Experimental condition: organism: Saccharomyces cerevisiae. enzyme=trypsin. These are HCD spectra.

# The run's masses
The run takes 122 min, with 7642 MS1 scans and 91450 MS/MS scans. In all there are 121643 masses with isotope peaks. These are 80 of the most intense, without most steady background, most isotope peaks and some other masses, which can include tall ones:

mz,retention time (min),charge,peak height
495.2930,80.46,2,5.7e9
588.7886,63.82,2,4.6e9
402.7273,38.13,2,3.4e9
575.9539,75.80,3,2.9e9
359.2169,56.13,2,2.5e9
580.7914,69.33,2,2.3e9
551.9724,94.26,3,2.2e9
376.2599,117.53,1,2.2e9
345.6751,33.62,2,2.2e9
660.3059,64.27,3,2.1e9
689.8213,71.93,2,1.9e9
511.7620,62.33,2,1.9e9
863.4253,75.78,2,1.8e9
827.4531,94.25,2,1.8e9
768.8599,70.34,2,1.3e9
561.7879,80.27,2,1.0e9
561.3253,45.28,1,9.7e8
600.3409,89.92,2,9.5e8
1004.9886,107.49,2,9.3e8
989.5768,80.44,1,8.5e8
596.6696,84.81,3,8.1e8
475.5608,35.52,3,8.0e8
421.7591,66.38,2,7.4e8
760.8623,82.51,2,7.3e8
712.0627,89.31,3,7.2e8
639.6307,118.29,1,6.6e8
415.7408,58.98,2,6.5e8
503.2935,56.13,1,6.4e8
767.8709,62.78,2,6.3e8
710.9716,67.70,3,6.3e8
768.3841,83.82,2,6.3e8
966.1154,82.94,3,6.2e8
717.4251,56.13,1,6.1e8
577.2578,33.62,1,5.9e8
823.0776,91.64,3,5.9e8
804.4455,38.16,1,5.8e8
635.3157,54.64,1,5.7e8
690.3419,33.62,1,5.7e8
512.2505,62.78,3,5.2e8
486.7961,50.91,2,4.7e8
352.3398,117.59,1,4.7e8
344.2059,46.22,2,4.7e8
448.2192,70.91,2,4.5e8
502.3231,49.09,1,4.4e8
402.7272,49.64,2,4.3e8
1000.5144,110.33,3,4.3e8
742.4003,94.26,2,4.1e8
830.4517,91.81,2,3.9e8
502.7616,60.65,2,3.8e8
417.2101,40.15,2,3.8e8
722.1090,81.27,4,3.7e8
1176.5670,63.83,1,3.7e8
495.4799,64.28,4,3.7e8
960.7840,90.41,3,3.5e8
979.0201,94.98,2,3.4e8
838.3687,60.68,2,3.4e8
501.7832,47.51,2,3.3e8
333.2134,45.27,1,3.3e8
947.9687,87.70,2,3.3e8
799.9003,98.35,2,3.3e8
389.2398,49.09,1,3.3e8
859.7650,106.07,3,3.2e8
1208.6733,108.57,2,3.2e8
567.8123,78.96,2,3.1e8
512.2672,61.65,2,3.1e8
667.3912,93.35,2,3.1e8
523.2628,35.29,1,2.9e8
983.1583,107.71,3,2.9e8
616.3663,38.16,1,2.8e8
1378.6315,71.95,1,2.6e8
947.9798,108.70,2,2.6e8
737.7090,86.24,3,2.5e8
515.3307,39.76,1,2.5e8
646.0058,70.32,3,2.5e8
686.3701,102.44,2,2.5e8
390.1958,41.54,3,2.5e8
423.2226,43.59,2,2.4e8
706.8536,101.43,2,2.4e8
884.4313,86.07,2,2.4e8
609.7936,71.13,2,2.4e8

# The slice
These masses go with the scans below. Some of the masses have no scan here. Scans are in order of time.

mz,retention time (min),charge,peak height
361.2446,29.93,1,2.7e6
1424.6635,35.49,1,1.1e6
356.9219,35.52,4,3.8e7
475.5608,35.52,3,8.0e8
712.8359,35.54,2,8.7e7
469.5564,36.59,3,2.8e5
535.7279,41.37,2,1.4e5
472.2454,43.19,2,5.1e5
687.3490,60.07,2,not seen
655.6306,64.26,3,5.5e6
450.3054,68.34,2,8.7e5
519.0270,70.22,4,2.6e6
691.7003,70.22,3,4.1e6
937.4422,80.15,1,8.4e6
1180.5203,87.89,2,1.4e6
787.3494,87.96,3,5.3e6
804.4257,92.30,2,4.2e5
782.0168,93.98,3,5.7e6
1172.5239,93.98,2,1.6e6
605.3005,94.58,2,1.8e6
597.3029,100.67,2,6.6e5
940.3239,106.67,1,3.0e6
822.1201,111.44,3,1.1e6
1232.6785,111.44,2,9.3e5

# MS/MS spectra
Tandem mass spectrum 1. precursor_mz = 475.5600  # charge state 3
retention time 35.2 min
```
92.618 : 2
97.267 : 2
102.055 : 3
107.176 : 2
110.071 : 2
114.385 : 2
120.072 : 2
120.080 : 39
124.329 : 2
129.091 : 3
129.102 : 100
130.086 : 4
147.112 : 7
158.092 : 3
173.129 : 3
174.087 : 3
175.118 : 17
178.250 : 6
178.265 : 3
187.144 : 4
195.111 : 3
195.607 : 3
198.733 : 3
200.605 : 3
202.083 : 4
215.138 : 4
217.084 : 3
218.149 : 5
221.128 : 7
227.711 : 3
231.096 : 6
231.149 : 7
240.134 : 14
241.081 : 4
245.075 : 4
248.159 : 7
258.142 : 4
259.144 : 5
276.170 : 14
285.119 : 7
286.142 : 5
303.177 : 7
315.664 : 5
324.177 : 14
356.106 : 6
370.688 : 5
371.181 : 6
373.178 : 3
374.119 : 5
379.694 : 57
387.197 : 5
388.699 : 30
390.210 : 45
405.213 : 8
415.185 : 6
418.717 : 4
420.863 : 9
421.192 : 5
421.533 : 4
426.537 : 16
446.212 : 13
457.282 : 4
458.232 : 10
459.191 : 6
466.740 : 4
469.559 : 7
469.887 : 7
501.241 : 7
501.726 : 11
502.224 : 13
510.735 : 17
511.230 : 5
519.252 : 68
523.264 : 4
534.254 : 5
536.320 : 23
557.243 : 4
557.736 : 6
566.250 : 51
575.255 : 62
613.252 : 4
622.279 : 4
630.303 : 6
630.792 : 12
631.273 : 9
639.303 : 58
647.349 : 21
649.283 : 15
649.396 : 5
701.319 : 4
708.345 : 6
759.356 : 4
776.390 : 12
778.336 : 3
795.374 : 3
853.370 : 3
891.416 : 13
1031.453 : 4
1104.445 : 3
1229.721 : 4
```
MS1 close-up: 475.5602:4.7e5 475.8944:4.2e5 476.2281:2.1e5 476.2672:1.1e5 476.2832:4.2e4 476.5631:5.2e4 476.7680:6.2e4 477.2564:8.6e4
Peptide: FKEEDEKESQR
Reliability: confident
Ions assigned:
175.118  y(1)
303.177  y(2)
390.210  y(3)
195.607  y(3) 2+
519.252  y(4)
647.349  y(5)
324.177  y(5) 2+
776.390  y(6)
388.699  y(6) 2+
891.416  y(7)
446.212  y(7) 2+
510.735  y(8) 2+
575.255  y(9) 2+
639.303  y(10) 2+
426.537  y(10) 3+
276.170  b(2)
405.213  b(3)
534.254  b(4)
649.283  b(5)
158.092  y(1)-NH3
373.178  y(3)-NH3
501.241  y(4)-H2O
502.224  y(4)-NH3
315.664  y(5)-NH3 2+
759.356  y(6)-NH3
379.694  y(6)-H2O 2+
501.726  y(8)-H2O 2+
566.250  y(9)-H2O 2+
630.303  y(10)-H2O 2+
630.792  y(10)-NH3 2+
259.144  b(2)-NH3
631.273  b(5)-H2O
469.559  p-H2O 3+
469.887  p-NH3 3+
217.084  internal-ES
245.075  internal-ED
356.106  internal-EED-H2O
374.119  internal-EED
102.055  Imm-E
120.080  Imm-F

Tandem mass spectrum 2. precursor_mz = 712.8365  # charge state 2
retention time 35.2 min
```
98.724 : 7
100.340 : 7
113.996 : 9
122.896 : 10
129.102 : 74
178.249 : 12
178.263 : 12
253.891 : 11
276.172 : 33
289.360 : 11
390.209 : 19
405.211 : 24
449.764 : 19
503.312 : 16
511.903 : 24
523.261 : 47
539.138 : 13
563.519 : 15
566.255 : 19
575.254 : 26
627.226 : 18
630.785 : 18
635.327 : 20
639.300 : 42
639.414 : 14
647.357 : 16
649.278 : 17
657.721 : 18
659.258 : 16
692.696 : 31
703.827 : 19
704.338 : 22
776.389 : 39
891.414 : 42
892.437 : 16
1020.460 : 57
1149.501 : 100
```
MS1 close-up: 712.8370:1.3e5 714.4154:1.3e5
Same neutral mass as scan 1, at another charge and at about the same time. The peaks in common include scan 1's b(2), b(3), b(5), y(3), y(6), y(7), y(9) 2+ and y(10) 2+.
Peptide: FKEEDEKESQR
Reliability: confident
Ions assigned:
390.209  y(3)
776.389  y(6)
891.414  y(7)
1020.460  y(8)
1149.501  y(9)
575.254  y(9) 2+
639.300  y(10) 2+
276.172  b(2)
405.211  b(3)
649.278  b(5)
566.255  y(9)-H2O 2+
630.785  y(10)-NH3 2+
703.827  p-H2O 2+

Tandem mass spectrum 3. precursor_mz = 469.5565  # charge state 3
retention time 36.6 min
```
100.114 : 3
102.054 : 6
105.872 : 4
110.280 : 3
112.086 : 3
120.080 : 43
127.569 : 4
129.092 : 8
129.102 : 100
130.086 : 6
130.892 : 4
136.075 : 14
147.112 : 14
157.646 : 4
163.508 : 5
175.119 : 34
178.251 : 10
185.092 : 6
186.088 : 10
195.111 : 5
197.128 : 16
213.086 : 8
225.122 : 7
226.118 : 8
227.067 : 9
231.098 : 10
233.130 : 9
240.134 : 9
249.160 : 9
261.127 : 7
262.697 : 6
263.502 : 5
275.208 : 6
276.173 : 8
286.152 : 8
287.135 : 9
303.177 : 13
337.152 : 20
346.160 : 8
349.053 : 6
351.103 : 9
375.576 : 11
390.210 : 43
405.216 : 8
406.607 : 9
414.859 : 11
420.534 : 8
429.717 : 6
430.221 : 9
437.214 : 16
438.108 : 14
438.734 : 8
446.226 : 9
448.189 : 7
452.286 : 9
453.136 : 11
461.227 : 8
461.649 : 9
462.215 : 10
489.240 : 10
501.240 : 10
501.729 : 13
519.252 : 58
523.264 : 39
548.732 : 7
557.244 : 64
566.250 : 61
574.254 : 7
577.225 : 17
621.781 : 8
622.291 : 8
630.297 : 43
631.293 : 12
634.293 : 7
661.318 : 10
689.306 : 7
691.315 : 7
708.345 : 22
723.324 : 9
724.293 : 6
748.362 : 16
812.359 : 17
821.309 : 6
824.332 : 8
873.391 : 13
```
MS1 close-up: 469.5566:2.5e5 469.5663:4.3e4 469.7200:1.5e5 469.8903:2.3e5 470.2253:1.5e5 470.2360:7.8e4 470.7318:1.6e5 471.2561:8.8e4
Peptide: FKEEDE[-18.0106]KESQR
Reliability: possible
Could also be: FKEED[-18.0106]EKESQR (unlikely); FKEE[-18.0106]DEKESQR (unlikely)
The doubt is over which residue is modified.
Ions assigned (top candidate):
175.119  y(1)
303.177  y(2)
390.210  y(3)
519.252  y(4)
437.214  y(7) 2+
501.729  y(8) 2+
566.250  y(9) 2+
630.297  y(10) 2+
420.534  y(10) 3+
276.173  b(2)
405.216  b(3)
286.152  y(2)-NH3
501.240  y(4)-H2O
557.244  y(9)-H2O 2+
621.781  y(10)-NH3 2+
102.054  Imm-E
112.086  Imm-R-NH3
120.080  Imm-F

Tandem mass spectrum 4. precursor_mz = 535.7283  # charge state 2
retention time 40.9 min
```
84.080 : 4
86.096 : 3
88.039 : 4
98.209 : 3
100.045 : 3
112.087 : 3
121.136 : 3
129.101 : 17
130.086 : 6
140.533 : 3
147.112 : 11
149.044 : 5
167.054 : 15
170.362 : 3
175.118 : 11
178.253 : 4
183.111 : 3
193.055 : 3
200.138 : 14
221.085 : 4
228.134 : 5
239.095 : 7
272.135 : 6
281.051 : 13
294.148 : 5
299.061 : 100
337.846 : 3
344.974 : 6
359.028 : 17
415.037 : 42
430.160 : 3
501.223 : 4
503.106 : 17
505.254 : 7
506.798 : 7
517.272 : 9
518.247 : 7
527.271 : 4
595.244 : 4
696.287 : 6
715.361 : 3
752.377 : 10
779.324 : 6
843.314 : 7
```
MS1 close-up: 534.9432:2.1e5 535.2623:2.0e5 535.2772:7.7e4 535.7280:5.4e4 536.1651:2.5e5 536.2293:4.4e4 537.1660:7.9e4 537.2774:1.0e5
Peptide: NLM[+15.9949]TEGDM[+15.9949]K
Reliability: probable
Ions assigned:
147.112  y(1)
294.148  y(2)
595.244  y(5)
696.287  y(6)
843.314  y(7)
228.134  b(2)
129.101  y(1)-H2O
130.086  y(1)-NH3
779.324  y(7)-CH4SO
200.138  a(2)
84.080  Imm-K-NH3
86.096  Imm-L/I
88.039  Imm-D

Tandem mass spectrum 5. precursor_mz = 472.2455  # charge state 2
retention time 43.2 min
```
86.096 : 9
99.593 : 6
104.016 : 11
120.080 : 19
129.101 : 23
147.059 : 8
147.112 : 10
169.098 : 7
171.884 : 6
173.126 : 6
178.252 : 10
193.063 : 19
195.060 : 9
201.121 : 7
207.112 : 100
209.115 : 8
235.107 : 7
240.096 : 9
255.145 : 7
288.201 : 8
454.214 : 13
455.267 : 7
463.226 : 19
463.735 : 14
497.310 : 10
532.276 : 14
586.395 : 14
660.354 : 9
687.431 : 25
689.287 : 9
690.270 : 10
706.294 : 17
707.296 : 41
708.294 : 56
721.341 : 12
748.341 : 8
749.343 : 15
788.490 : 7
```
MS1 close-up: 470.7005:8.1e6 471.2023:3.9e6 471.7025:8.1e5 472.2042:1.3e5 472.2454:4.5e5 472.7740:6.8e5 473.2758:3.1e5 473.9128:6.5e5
Peptide: no peptide assigned

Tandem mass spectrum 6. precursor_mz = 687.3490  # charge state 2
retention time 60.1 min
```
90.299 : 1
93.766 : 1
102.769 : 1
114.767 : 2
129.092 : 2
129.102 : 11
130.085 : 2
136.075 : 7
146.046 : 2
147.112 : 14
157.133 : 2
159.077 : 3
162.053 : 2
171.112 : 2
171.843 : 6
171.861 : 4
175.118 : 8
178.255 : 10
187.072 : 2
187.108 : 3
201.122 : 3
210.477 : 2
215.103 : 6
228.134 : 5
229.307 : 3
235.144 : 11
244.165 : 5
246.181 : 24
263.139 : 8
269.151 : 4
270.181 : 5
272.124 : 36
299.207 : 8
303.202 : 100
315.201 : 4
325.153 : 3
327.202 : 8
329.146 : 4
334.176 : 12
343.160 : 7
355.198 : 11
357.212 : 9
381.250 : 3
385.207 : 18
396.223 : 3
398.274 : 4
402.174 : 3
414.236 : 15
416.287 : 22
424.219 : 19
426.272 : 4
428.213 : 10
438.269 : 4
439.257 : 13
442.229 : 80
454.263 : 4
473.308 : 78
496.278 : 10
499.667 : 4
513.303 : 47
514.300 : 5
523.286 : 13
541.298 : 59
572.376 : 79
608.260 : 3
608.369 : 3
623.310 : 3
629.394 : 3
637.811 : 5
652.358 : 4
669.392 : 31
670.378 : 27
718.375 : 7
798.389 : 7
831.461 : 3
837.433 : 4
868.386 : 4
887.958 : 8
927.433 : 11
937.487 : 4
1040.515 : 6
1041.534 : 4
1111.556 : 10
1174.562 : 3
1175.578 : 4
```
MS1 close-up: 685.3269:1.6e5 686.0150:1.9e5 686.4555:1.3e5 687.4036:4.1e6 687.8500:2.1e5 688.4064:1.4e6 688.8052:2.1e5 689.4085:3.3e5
Peptide: VYAIEATC[+71.0371]HAPK
Reliability: probable
Ions assigned:
147.112  y(1)
244.165  y(2)
315.201  y(3)
798.389  y(7)
927.433  y(8)
1040.515  y(9)
1111.556  y(10)
637.811  y(11) 2+
263.139  b(2)
334.176  b(3)
129.102  y(1)-H2O
130.085  y(1)-NH3
235.144  a(2)
136.075  Imm-Y

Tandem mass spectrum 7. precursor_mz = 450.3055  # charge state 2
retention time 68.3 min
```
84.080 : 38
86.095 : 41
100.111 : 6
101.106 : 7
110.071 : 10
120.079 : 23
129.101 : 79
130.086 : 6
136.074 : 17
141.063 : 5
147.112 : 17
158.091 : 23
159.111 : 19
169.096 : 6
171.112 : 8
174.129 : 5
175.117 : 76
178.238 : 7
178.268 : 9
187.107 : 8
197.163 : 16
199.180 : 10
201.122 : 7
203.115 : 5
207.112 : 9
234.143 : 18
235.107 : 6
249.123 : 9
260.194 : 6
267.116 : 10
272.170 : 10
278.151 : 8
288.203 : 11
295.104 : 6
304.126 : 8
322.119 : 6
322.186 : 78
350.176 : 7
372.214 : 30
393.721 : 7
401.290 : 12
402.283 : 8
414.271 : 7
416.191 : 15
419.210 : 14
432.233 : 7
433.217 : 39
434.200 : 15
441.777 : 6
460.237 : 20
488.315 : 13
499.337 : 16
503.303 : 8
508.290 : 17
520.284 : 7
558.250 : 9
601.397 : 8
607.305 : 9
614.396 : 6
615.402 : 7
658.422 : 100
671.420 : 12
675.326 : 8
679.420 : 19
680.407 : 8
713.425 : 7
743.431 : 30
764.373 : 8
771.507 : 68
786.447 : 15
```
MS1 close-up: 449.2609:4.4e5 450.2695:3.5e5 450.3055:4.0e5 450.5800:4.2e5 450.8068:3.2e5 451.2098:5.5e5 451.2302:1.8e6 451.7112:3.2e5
Peptide: KLGLTVIR
Reliability: probable
Ions assigned:
175.117  y(1)
288.203  y(2)
488.315  y(4)
601.397  y(5)
658.422  y(6)
771.507  y(7)
158.091  y(1)-NH3
101.106  a(1)
84.080  Imm-K-NH3
86.095  Imm-L/I

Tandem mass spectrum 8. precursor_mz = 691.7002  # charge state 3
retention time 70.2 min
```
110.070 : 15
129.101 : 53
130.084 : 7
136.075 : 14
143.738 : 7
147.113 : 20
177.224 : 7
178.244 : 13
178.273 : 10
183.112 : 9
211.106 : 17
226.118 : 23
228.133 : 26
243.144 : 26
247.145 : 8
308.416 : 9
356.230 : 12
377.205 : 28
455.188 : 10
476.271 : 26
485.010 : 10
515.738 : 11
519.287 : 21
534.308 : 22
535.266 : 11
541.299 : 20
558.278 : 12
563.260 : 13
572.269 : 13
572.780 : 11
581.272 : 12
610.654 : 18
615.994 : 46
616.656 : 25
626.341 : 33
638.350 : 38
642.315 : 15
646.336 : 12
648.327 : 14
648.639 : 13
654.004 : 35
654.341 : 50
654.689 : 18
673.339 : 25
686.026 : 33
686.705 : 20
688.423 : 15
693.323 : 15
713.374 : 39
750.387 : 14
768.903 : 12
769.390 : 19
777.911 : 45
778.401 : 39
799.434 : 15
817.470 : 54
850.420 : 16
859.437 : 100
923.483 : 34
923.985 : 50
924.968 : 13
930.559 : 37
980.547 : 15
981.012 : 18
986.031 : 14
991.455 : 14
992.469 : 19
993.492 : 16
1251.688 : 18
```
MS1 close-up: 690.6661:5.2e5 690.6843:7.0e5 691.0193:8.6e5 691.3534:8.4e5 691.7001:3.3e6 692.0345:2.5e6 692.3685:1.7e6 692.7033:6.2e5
Peptide: INKYESSPSHIELVVTEK
Reliability: confident
Ions assigned:
147.113  y(1)
377.205  y(3)
476.271  y(4)
688.423  y(6)
817.470  y(7)
930.559  y(8)
534.308  y(9) 2+
1251.688  y(11)
626.341  y(11) 2+
713.374  y(13) 2+
777.911  y(14) 2+
859.437  y(15) 2+
923.483  y(16) 2+
615.994  y(16) 3+
654.004  y(17) 3+
228.133  b(2)
356.230  b(3)
519.287  b(4)
648.327  b(5)
572.269  b(10) 2+
129.101  y(1)-H2O
130.084  y(1)-NH3
768.903  y(14)-H2O 2+
769.390  y(14)-NH3 2+
850.420  y(15)-H2O 2+
211.106  b(2)-NH3
563.260  b(10)-H2O 2+
686.026  p-NH3 3+
243.144  internal-NK
110.070  Imm-H
136.075  Imm-Y
654.341  y(17) 3+ isotope
923.985  y(16) 2+ isotope

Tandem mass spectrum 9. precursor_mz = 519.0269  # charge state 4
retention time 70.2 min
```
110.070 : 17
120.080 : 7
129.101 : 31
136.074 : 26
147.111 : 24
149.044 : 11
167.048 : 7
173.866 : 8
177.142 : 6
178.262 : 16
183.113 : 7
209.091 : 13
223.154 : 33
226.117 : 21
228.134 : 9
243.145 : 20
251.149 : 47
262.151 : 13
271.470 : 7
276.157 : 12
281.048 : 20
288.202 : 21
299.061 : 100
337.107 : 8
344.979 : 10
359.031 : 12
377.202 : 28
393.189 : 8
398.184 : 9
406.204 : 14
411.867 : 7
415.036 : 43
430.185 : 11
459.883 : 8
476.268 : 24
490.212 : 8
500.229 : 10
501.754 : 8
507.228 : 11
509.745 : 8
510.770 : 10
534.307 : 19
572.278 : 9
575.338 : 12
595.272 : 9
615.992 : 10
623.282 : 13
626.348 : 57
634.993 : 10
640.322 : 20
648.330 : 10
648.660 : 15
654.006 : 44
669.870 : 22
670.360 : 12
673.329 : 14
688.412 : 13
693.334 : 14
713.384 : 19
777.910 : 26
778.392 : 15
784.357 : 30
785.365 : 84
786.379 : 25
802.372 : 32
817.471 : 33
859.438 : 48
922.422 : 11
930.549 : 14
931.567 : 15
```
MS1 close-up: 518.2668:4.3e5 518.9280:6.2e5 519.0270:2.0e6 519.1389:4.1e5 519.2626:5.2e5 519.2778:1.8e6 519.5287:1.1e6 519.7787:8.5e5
The same neutral mass as scan 8, at another charge and at about the same time. Recurring here: scan 8's y(8), y(9) 2+, y(11) 2+, y(13) 2+, y(14) 2+, y(15) 2+, y(16) 3+ and y(17) 3+.
Peptide: INKYESSPSHIELVVTEK
Reliability: confident
Ions assigned:
147.111  y(1)
276.157  y(2)
377.202  y(3)
476.268  y(4)
575.338  y(5)
688.412  y(6)
817.471  y(7)
930.549  y(8)
534.307  y(9) 2+
626.348  y(11) 2+
669.870  y(12) 2+
713.384  y(13) 2+
777.910  y(14) 2+
859.438  y(15) 2+
615.992  y(16) 3+
654.006  y(17) 3+
228.134  b(2)
648.330  b(5)
572.278  b(10) 2+
693.334  b(12) 2+
129.101  y(1)-H2O
251.149  b(4)-H2O 2+
110.070  Imm-H
136.074  Imm-Y

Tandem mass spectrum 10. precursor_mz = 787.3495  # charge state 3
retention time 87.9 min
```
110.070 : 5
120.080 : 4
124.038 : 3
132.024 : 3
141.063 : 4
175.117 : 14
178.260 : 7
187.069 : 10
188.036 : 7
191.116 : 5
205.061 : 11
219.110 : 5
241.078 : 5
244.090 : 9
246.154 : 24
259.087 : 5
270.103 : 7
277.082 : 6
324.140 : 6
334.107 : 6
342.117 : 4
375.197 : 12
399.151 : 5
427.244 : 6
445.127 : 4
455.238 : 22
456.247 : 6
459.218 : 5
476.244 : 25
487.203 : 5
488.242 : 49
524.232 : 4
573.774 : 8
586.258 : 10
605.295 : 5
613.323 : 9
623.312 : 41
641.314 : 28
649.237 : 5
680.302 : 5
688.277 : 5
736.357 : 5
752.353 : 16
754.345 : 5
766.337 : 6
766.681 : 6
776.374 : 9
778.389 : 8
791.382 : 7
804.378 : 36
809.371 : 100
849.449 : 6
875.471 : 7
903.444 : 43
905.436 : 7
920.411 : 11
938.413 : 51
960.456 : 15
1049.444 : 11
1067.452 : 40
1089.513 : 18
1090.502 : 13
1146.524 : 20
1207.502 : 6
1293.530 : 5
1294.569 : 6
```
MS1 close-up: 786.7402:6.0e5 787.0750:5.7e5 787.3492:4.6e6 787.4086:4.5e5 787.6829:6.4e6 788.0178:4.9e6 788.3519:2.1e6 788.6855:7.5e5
Peptide: AFVHWYVGEGM[+15.9949]EEGEFTEAR
Reliability: confident
Ions assigned:
175.117  y(1)
246.154  y(2)
375.197  y(3)
476.244  y(4)
623.312  y(5)
752.353  y(6)
809.371  y(7)
938.413  y(8)
1067.452  y(9)
219.110  b(2)
455.238  b(4)
641.314  b(5)
804.378  b(6)
903.444  b(7)
960.456  b(8)
1089.513  b(9)
1146.524  b(10)
573.774  b(10) 2+
459.218  y(4)-NH3
605.295  y(5)-H2O
920.411  y(8)-H2O
1049.444  y(9)-H2O
191.116  a(2)
427.244  a(4)
613.323  a(5)
187.069  internal-GE
205.061  internal-GM[+15.9949]
244.090  internal-GEG
277.082  internal-M[+15.9949]E
324.140  internal-HW
334.107  internal-EGM[+15.9949]
487.203  internal-HWY
110.070  Imm-H
120.080  Imm-F

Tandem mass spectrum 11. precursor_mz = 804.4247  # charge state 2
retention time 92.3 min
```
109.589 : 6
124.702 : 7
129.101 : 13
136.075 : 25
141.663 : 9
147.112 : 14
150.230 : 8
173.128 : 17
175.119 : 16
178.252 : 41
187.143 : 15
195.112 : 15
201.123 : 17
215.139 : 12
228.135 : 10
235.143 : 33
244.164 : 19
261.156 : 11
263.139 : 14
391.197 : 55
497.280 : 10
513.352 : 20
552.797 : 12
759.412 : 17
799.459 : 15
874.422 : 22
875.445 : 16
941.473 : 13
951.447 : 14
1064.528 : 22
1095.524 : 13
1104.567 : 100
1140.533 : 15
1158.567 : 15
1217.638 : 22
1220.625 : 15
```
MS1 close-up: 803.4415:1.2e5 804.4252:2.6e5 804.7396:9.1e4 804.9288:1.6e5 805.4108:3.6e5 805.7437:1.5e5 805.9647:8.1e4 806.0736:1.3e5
Peptide: YVQLPDINTGFVNK
Reliability: probable
Ions assigned:
147.112  y(1)
261.156  y(2)
1104.567  y(10)
552.797  y(10) 2+
1217.638  y(11)
263.139  b(2)
391.197  b(3)
129.101  y(1)-H2O
875.445  y(8)-NH3
235.143  a(2)
228.135  internal-VQ
136.075  Imm-Y

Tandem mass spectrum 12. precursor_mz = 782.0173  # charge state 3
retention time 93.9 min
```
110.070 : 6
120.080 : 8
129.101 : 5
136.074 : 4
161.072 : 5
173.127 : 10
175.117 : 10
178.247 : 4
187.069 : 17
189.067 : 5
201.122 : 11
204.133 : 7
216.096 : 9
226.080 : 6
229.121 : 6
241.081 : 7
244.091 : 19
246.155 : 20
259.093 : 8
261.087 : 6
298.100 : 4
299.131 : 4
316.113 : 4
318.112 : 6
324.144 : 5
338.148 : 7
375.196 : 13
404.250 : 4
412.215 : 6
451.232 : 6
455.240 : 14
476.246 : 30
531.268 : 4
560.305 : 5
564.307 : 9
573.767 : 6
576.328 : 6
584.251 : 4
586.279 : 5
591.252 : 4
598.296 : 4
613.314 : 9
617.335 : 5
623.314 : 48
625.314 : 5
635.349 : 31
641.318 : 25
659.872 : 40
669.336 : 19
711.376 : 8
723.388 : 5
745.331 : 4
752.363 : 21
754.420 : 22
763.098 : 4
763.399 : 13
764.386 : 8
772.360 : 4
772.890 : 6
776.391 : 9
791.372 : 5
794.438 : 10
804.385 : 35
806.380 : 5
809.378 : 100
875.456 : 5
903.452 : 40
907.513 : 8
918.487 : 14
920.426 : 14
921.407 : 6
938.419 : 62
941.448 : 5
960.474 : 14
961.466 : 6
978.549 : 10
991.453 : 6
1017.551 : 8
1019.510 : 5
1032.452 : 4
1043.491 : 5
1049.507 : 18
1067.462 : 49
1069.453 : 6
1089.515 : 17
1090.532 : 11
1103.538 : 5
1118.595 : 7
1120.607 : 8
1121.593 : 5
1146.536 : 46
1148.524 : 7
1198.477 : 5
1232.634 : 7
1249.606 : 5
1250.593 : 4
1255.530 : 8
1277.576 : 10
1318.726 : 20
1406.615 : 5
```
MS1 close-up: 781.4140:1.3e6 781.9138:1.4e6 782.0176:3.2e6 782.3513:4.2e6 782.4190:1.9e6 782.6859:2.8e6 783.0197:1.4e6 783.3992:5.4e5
Compared with scan 10, the neutral mass is about 16.00 Da lighter. The peaks in common include scan 10's y(2), y(3), y(4), y(5), y(6), y(7), y(8) and y(9).
Peptide: AFVHWYVGEGMEEGEFTEAR
Reliability: confident
Ions assigned:
175.117  y(1)
246.155  y(2)
375.196  y(3)
476.246  y(4)
623.314  y(5)
752.363  y(6)
809.378  y(7)
938.419  y(8)
1067.462  y(9)
1255.530  y(11)
455.240  b(4)
641.318  b(5)
804.385  b(6)
903.452  b(7)
960.474  b(8)
1089.515  b(9)
1146.536  b(10)
573.767  b(10) 2+
1277.576  b(11)
1406.615  b(12)
791.372  y(7)-H2O
776.391  a(6)
875.456  a(7)
161.072  internal-GM-CO
187.069  internal-GE
189.067  internal-GM
226.080  internal-GEG-H2O
241.081  internal-EE-H2O
244.091  internal-GEG
259.093  internal-EE
316.113  internal-EEG
318.112  internal-EGM
324.144  internal-HW
586.279  internal-VHWY
110.070  Imm-H
120.080  Imm-F
136.074  Imm-Y

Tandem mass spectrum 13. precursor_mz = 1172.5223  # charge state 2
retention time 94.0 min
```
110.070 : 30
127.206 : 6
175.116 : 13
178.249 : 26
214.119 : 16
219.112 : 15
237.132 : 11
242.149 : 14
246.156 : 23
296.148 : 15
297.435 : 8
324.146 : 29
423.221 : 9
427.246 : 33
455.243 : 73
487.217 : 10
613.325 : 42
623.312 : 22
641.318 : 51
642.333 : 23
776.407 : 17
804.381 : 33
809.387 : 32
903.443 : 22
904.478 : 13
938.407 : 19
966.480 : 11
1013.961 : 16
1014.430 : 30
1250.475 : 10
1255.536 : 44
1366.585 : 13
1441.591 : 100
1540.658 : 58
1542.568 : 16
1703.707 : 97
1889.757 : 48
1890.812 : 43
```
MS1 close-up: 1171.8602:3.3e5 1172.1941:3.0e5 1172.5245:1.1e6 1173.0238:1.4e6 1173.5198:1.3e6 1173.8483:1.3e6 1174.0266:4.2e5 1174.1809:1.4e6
Same neutral mass as scan 12, at another charge and at about the same time. Recurring here: that scan's b(6), b(7), y(1), y(2), y(5), y(7), y(8) and y(11).
Peptide: AFVHWYVGEGMEEGEFTEAR
Reliability: confident
Ions assigned:
175.116  y(1)
246.156  y(2)
623.312  y(5)
809.387  y(7)
938.407  y(8)
1255.536  y(11)
1441.591  y(13)
1540.658  y(14)
1703.707  y(15)
219.112  b(2)
455.243  b(4)
641.318  b(5)
804.381  b(6)
903.443  b(7)
1366.585  y(12)-H2O
427.246  a(4)
613.325  a(5)
237.132  internal-VH
296.148  internal-HW-CO
324.146  internal-HW
110.070  Imm-H

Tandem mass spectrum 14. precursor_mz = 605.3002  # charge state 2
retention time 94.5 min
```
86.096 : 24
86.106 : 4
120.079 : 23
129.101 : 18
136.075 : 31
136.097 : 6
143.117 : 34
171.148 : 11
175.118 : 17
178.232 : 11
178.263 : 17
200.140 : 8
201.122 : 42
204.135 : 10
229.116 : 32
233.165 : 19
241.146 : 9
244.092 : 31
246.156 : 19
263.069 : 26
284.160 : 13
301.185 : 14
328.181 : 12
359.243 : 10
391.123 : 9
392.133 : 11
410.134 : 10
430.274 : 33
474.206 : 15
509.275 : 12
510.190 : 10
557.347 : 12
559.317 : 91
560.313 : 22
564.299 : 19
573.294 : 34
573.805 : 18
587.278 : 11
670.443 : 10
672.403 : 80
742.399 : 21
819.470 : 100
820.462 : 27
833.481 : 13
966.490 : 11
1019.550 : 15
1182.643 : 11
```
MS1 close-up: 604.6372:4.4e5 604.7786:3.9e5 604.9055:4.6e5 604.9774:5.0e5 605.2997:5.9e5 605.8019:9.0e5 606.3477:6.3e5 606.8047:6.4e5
Peptide: GADM[+15.9949]FIEALAR
Reliability: confident
Ions assigned:
175.118  y(1)
246.156  y(2)
359.243  y(3)
430.274  y(4)
559.317  y(5)
672.403  y(6)
819.470  y(7)
966.490  y(8)
244.092  b(3)
391.123  b(4)
587.278  b(6)-CH4SO
263.069  internal-DM[+15.9949]
410.134  internal-DM[+15.9949]F
86.096  Imm-L/I
120.079  Imm-F

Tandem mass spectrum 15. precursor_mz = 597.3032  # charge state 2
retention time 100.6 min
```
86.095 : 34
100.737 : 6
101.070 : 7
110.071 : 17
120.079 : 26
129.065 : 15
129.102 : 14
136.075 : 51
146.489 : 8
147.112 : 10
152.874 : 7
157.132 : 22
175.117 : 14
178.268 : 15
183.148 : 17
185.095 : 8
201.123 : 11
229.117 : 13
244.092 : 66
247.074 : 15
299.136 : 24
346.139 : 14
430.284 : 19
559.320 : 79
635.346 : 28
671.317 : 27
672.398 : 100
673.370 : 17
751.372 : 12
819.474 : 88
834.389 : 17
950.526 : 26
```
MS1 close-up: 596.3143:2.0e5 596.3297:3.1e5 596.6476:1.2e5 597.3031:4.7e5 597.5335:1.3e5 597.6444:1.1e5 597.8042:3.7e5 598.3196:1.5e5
Against scan 14, this peptide measures about 15.99 Da lighter. The peaks in common include scan 14's b(3), y(1), y(4), y(5), y(6) and y(7).
Peptide: GADMFIEALAR
Reliability: confident
Ions assigned:
175.117  y(1)
430.284  y(4)
559.320  y(5)
672.398  y(6)
819.474  y(7)
950.526  y(8)
129.065  b(2)
244.092  b(3)
101.070  a(2)
247.074  internal-DM
86.095  Imm-L/I
120.079  Imm-F

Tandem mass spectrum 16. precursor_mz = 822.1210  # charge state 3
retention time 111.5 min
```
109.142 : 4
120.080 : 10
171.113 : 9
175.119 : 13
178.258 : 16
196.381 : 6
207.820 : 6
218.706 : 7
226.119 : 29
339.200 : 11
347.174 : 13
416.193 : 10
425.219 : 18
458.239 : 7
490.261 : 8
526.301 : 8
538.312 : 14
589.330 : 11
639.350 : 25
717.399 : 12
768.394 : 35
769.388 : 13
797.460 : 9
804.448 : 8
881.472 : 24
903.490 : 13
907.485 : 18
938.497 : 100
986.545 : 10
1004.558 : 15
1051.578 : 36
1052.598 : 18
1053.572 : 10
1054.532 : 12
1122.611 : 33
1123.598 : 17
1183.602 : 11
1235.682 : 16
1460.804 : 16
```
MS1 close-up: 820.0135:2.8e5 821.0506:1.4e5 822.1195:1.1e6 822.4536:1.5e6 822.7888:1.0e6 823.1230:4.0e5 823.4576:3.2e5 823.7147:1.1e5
Peptide: AVASFLQSVTPQLALGLETLYSR
Reliability: confident
Ions assigned:
175.119  y(1)
425.219  y(3)
639.350  y(5)
768.394  y(6)
881.472  y(7)
938.497  y(8)
1051.578  y(9)
526.301  y(9) 2+
1122.611  y(10)
1235.682  y(11)
1460.804  y(13)
171.113  b(2)
589.330  b(6)
717.399  b(7)
903.490  b(9)
1004.558  b(10)
458.239  b(5)-H2O
986.545  b(10)-H2O
226.119  internal-PQ
339.200  internal-PQL
120.080  Imm-F

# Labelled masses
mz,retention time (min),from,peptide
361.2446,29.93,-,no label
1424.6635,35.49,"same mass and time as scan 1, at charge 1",FKEEDEKESQR
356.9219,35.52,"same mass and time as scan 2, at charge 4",FKEEDEKESQR
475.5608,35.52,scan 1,FKEEDEKESQR
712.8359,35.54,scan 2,FKEEDEKESQR
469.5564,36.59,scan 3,FKEEDE[-18.0106]KESQR (site uncertain)
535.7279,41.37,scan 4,NLM[+15.9949]TEGDM[+15.9949]K
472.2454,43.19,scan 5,no label
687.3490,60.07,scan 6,VYAIEATC[+71.0371]HAPK
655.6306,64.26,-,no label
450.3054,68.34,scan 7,KLGLTVIR
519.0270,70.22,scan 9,INKYESSPSHIELVVTEK
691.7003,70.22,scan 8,INKYESSPSHIELVVTEK
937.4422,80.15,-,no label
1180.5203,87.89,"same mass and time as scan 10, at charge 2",AFVHWYVGEGM[+15.9949]EEGEFTEAR
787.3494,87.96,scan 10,AFVHWYVGEGM[+15.9949]EEGEFTEAR
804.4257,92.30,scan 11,YVQLPDINTGFVNK
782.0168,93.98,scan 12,AFVHWYVGEGMEEGEFTEAR
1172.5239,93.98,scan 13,AFVHWYVGEGMEEGEFTEAR
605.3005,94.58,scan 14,GADM[+15.9949]FIEALAR
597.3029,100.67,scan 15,GADMFIEALAR
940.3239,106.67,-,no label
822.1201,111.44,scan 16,AVASFLQSVTPQLALGLETLYSR
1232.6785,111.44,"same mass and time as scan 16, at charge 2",AVASFLQSVTPQLALGLETLYSR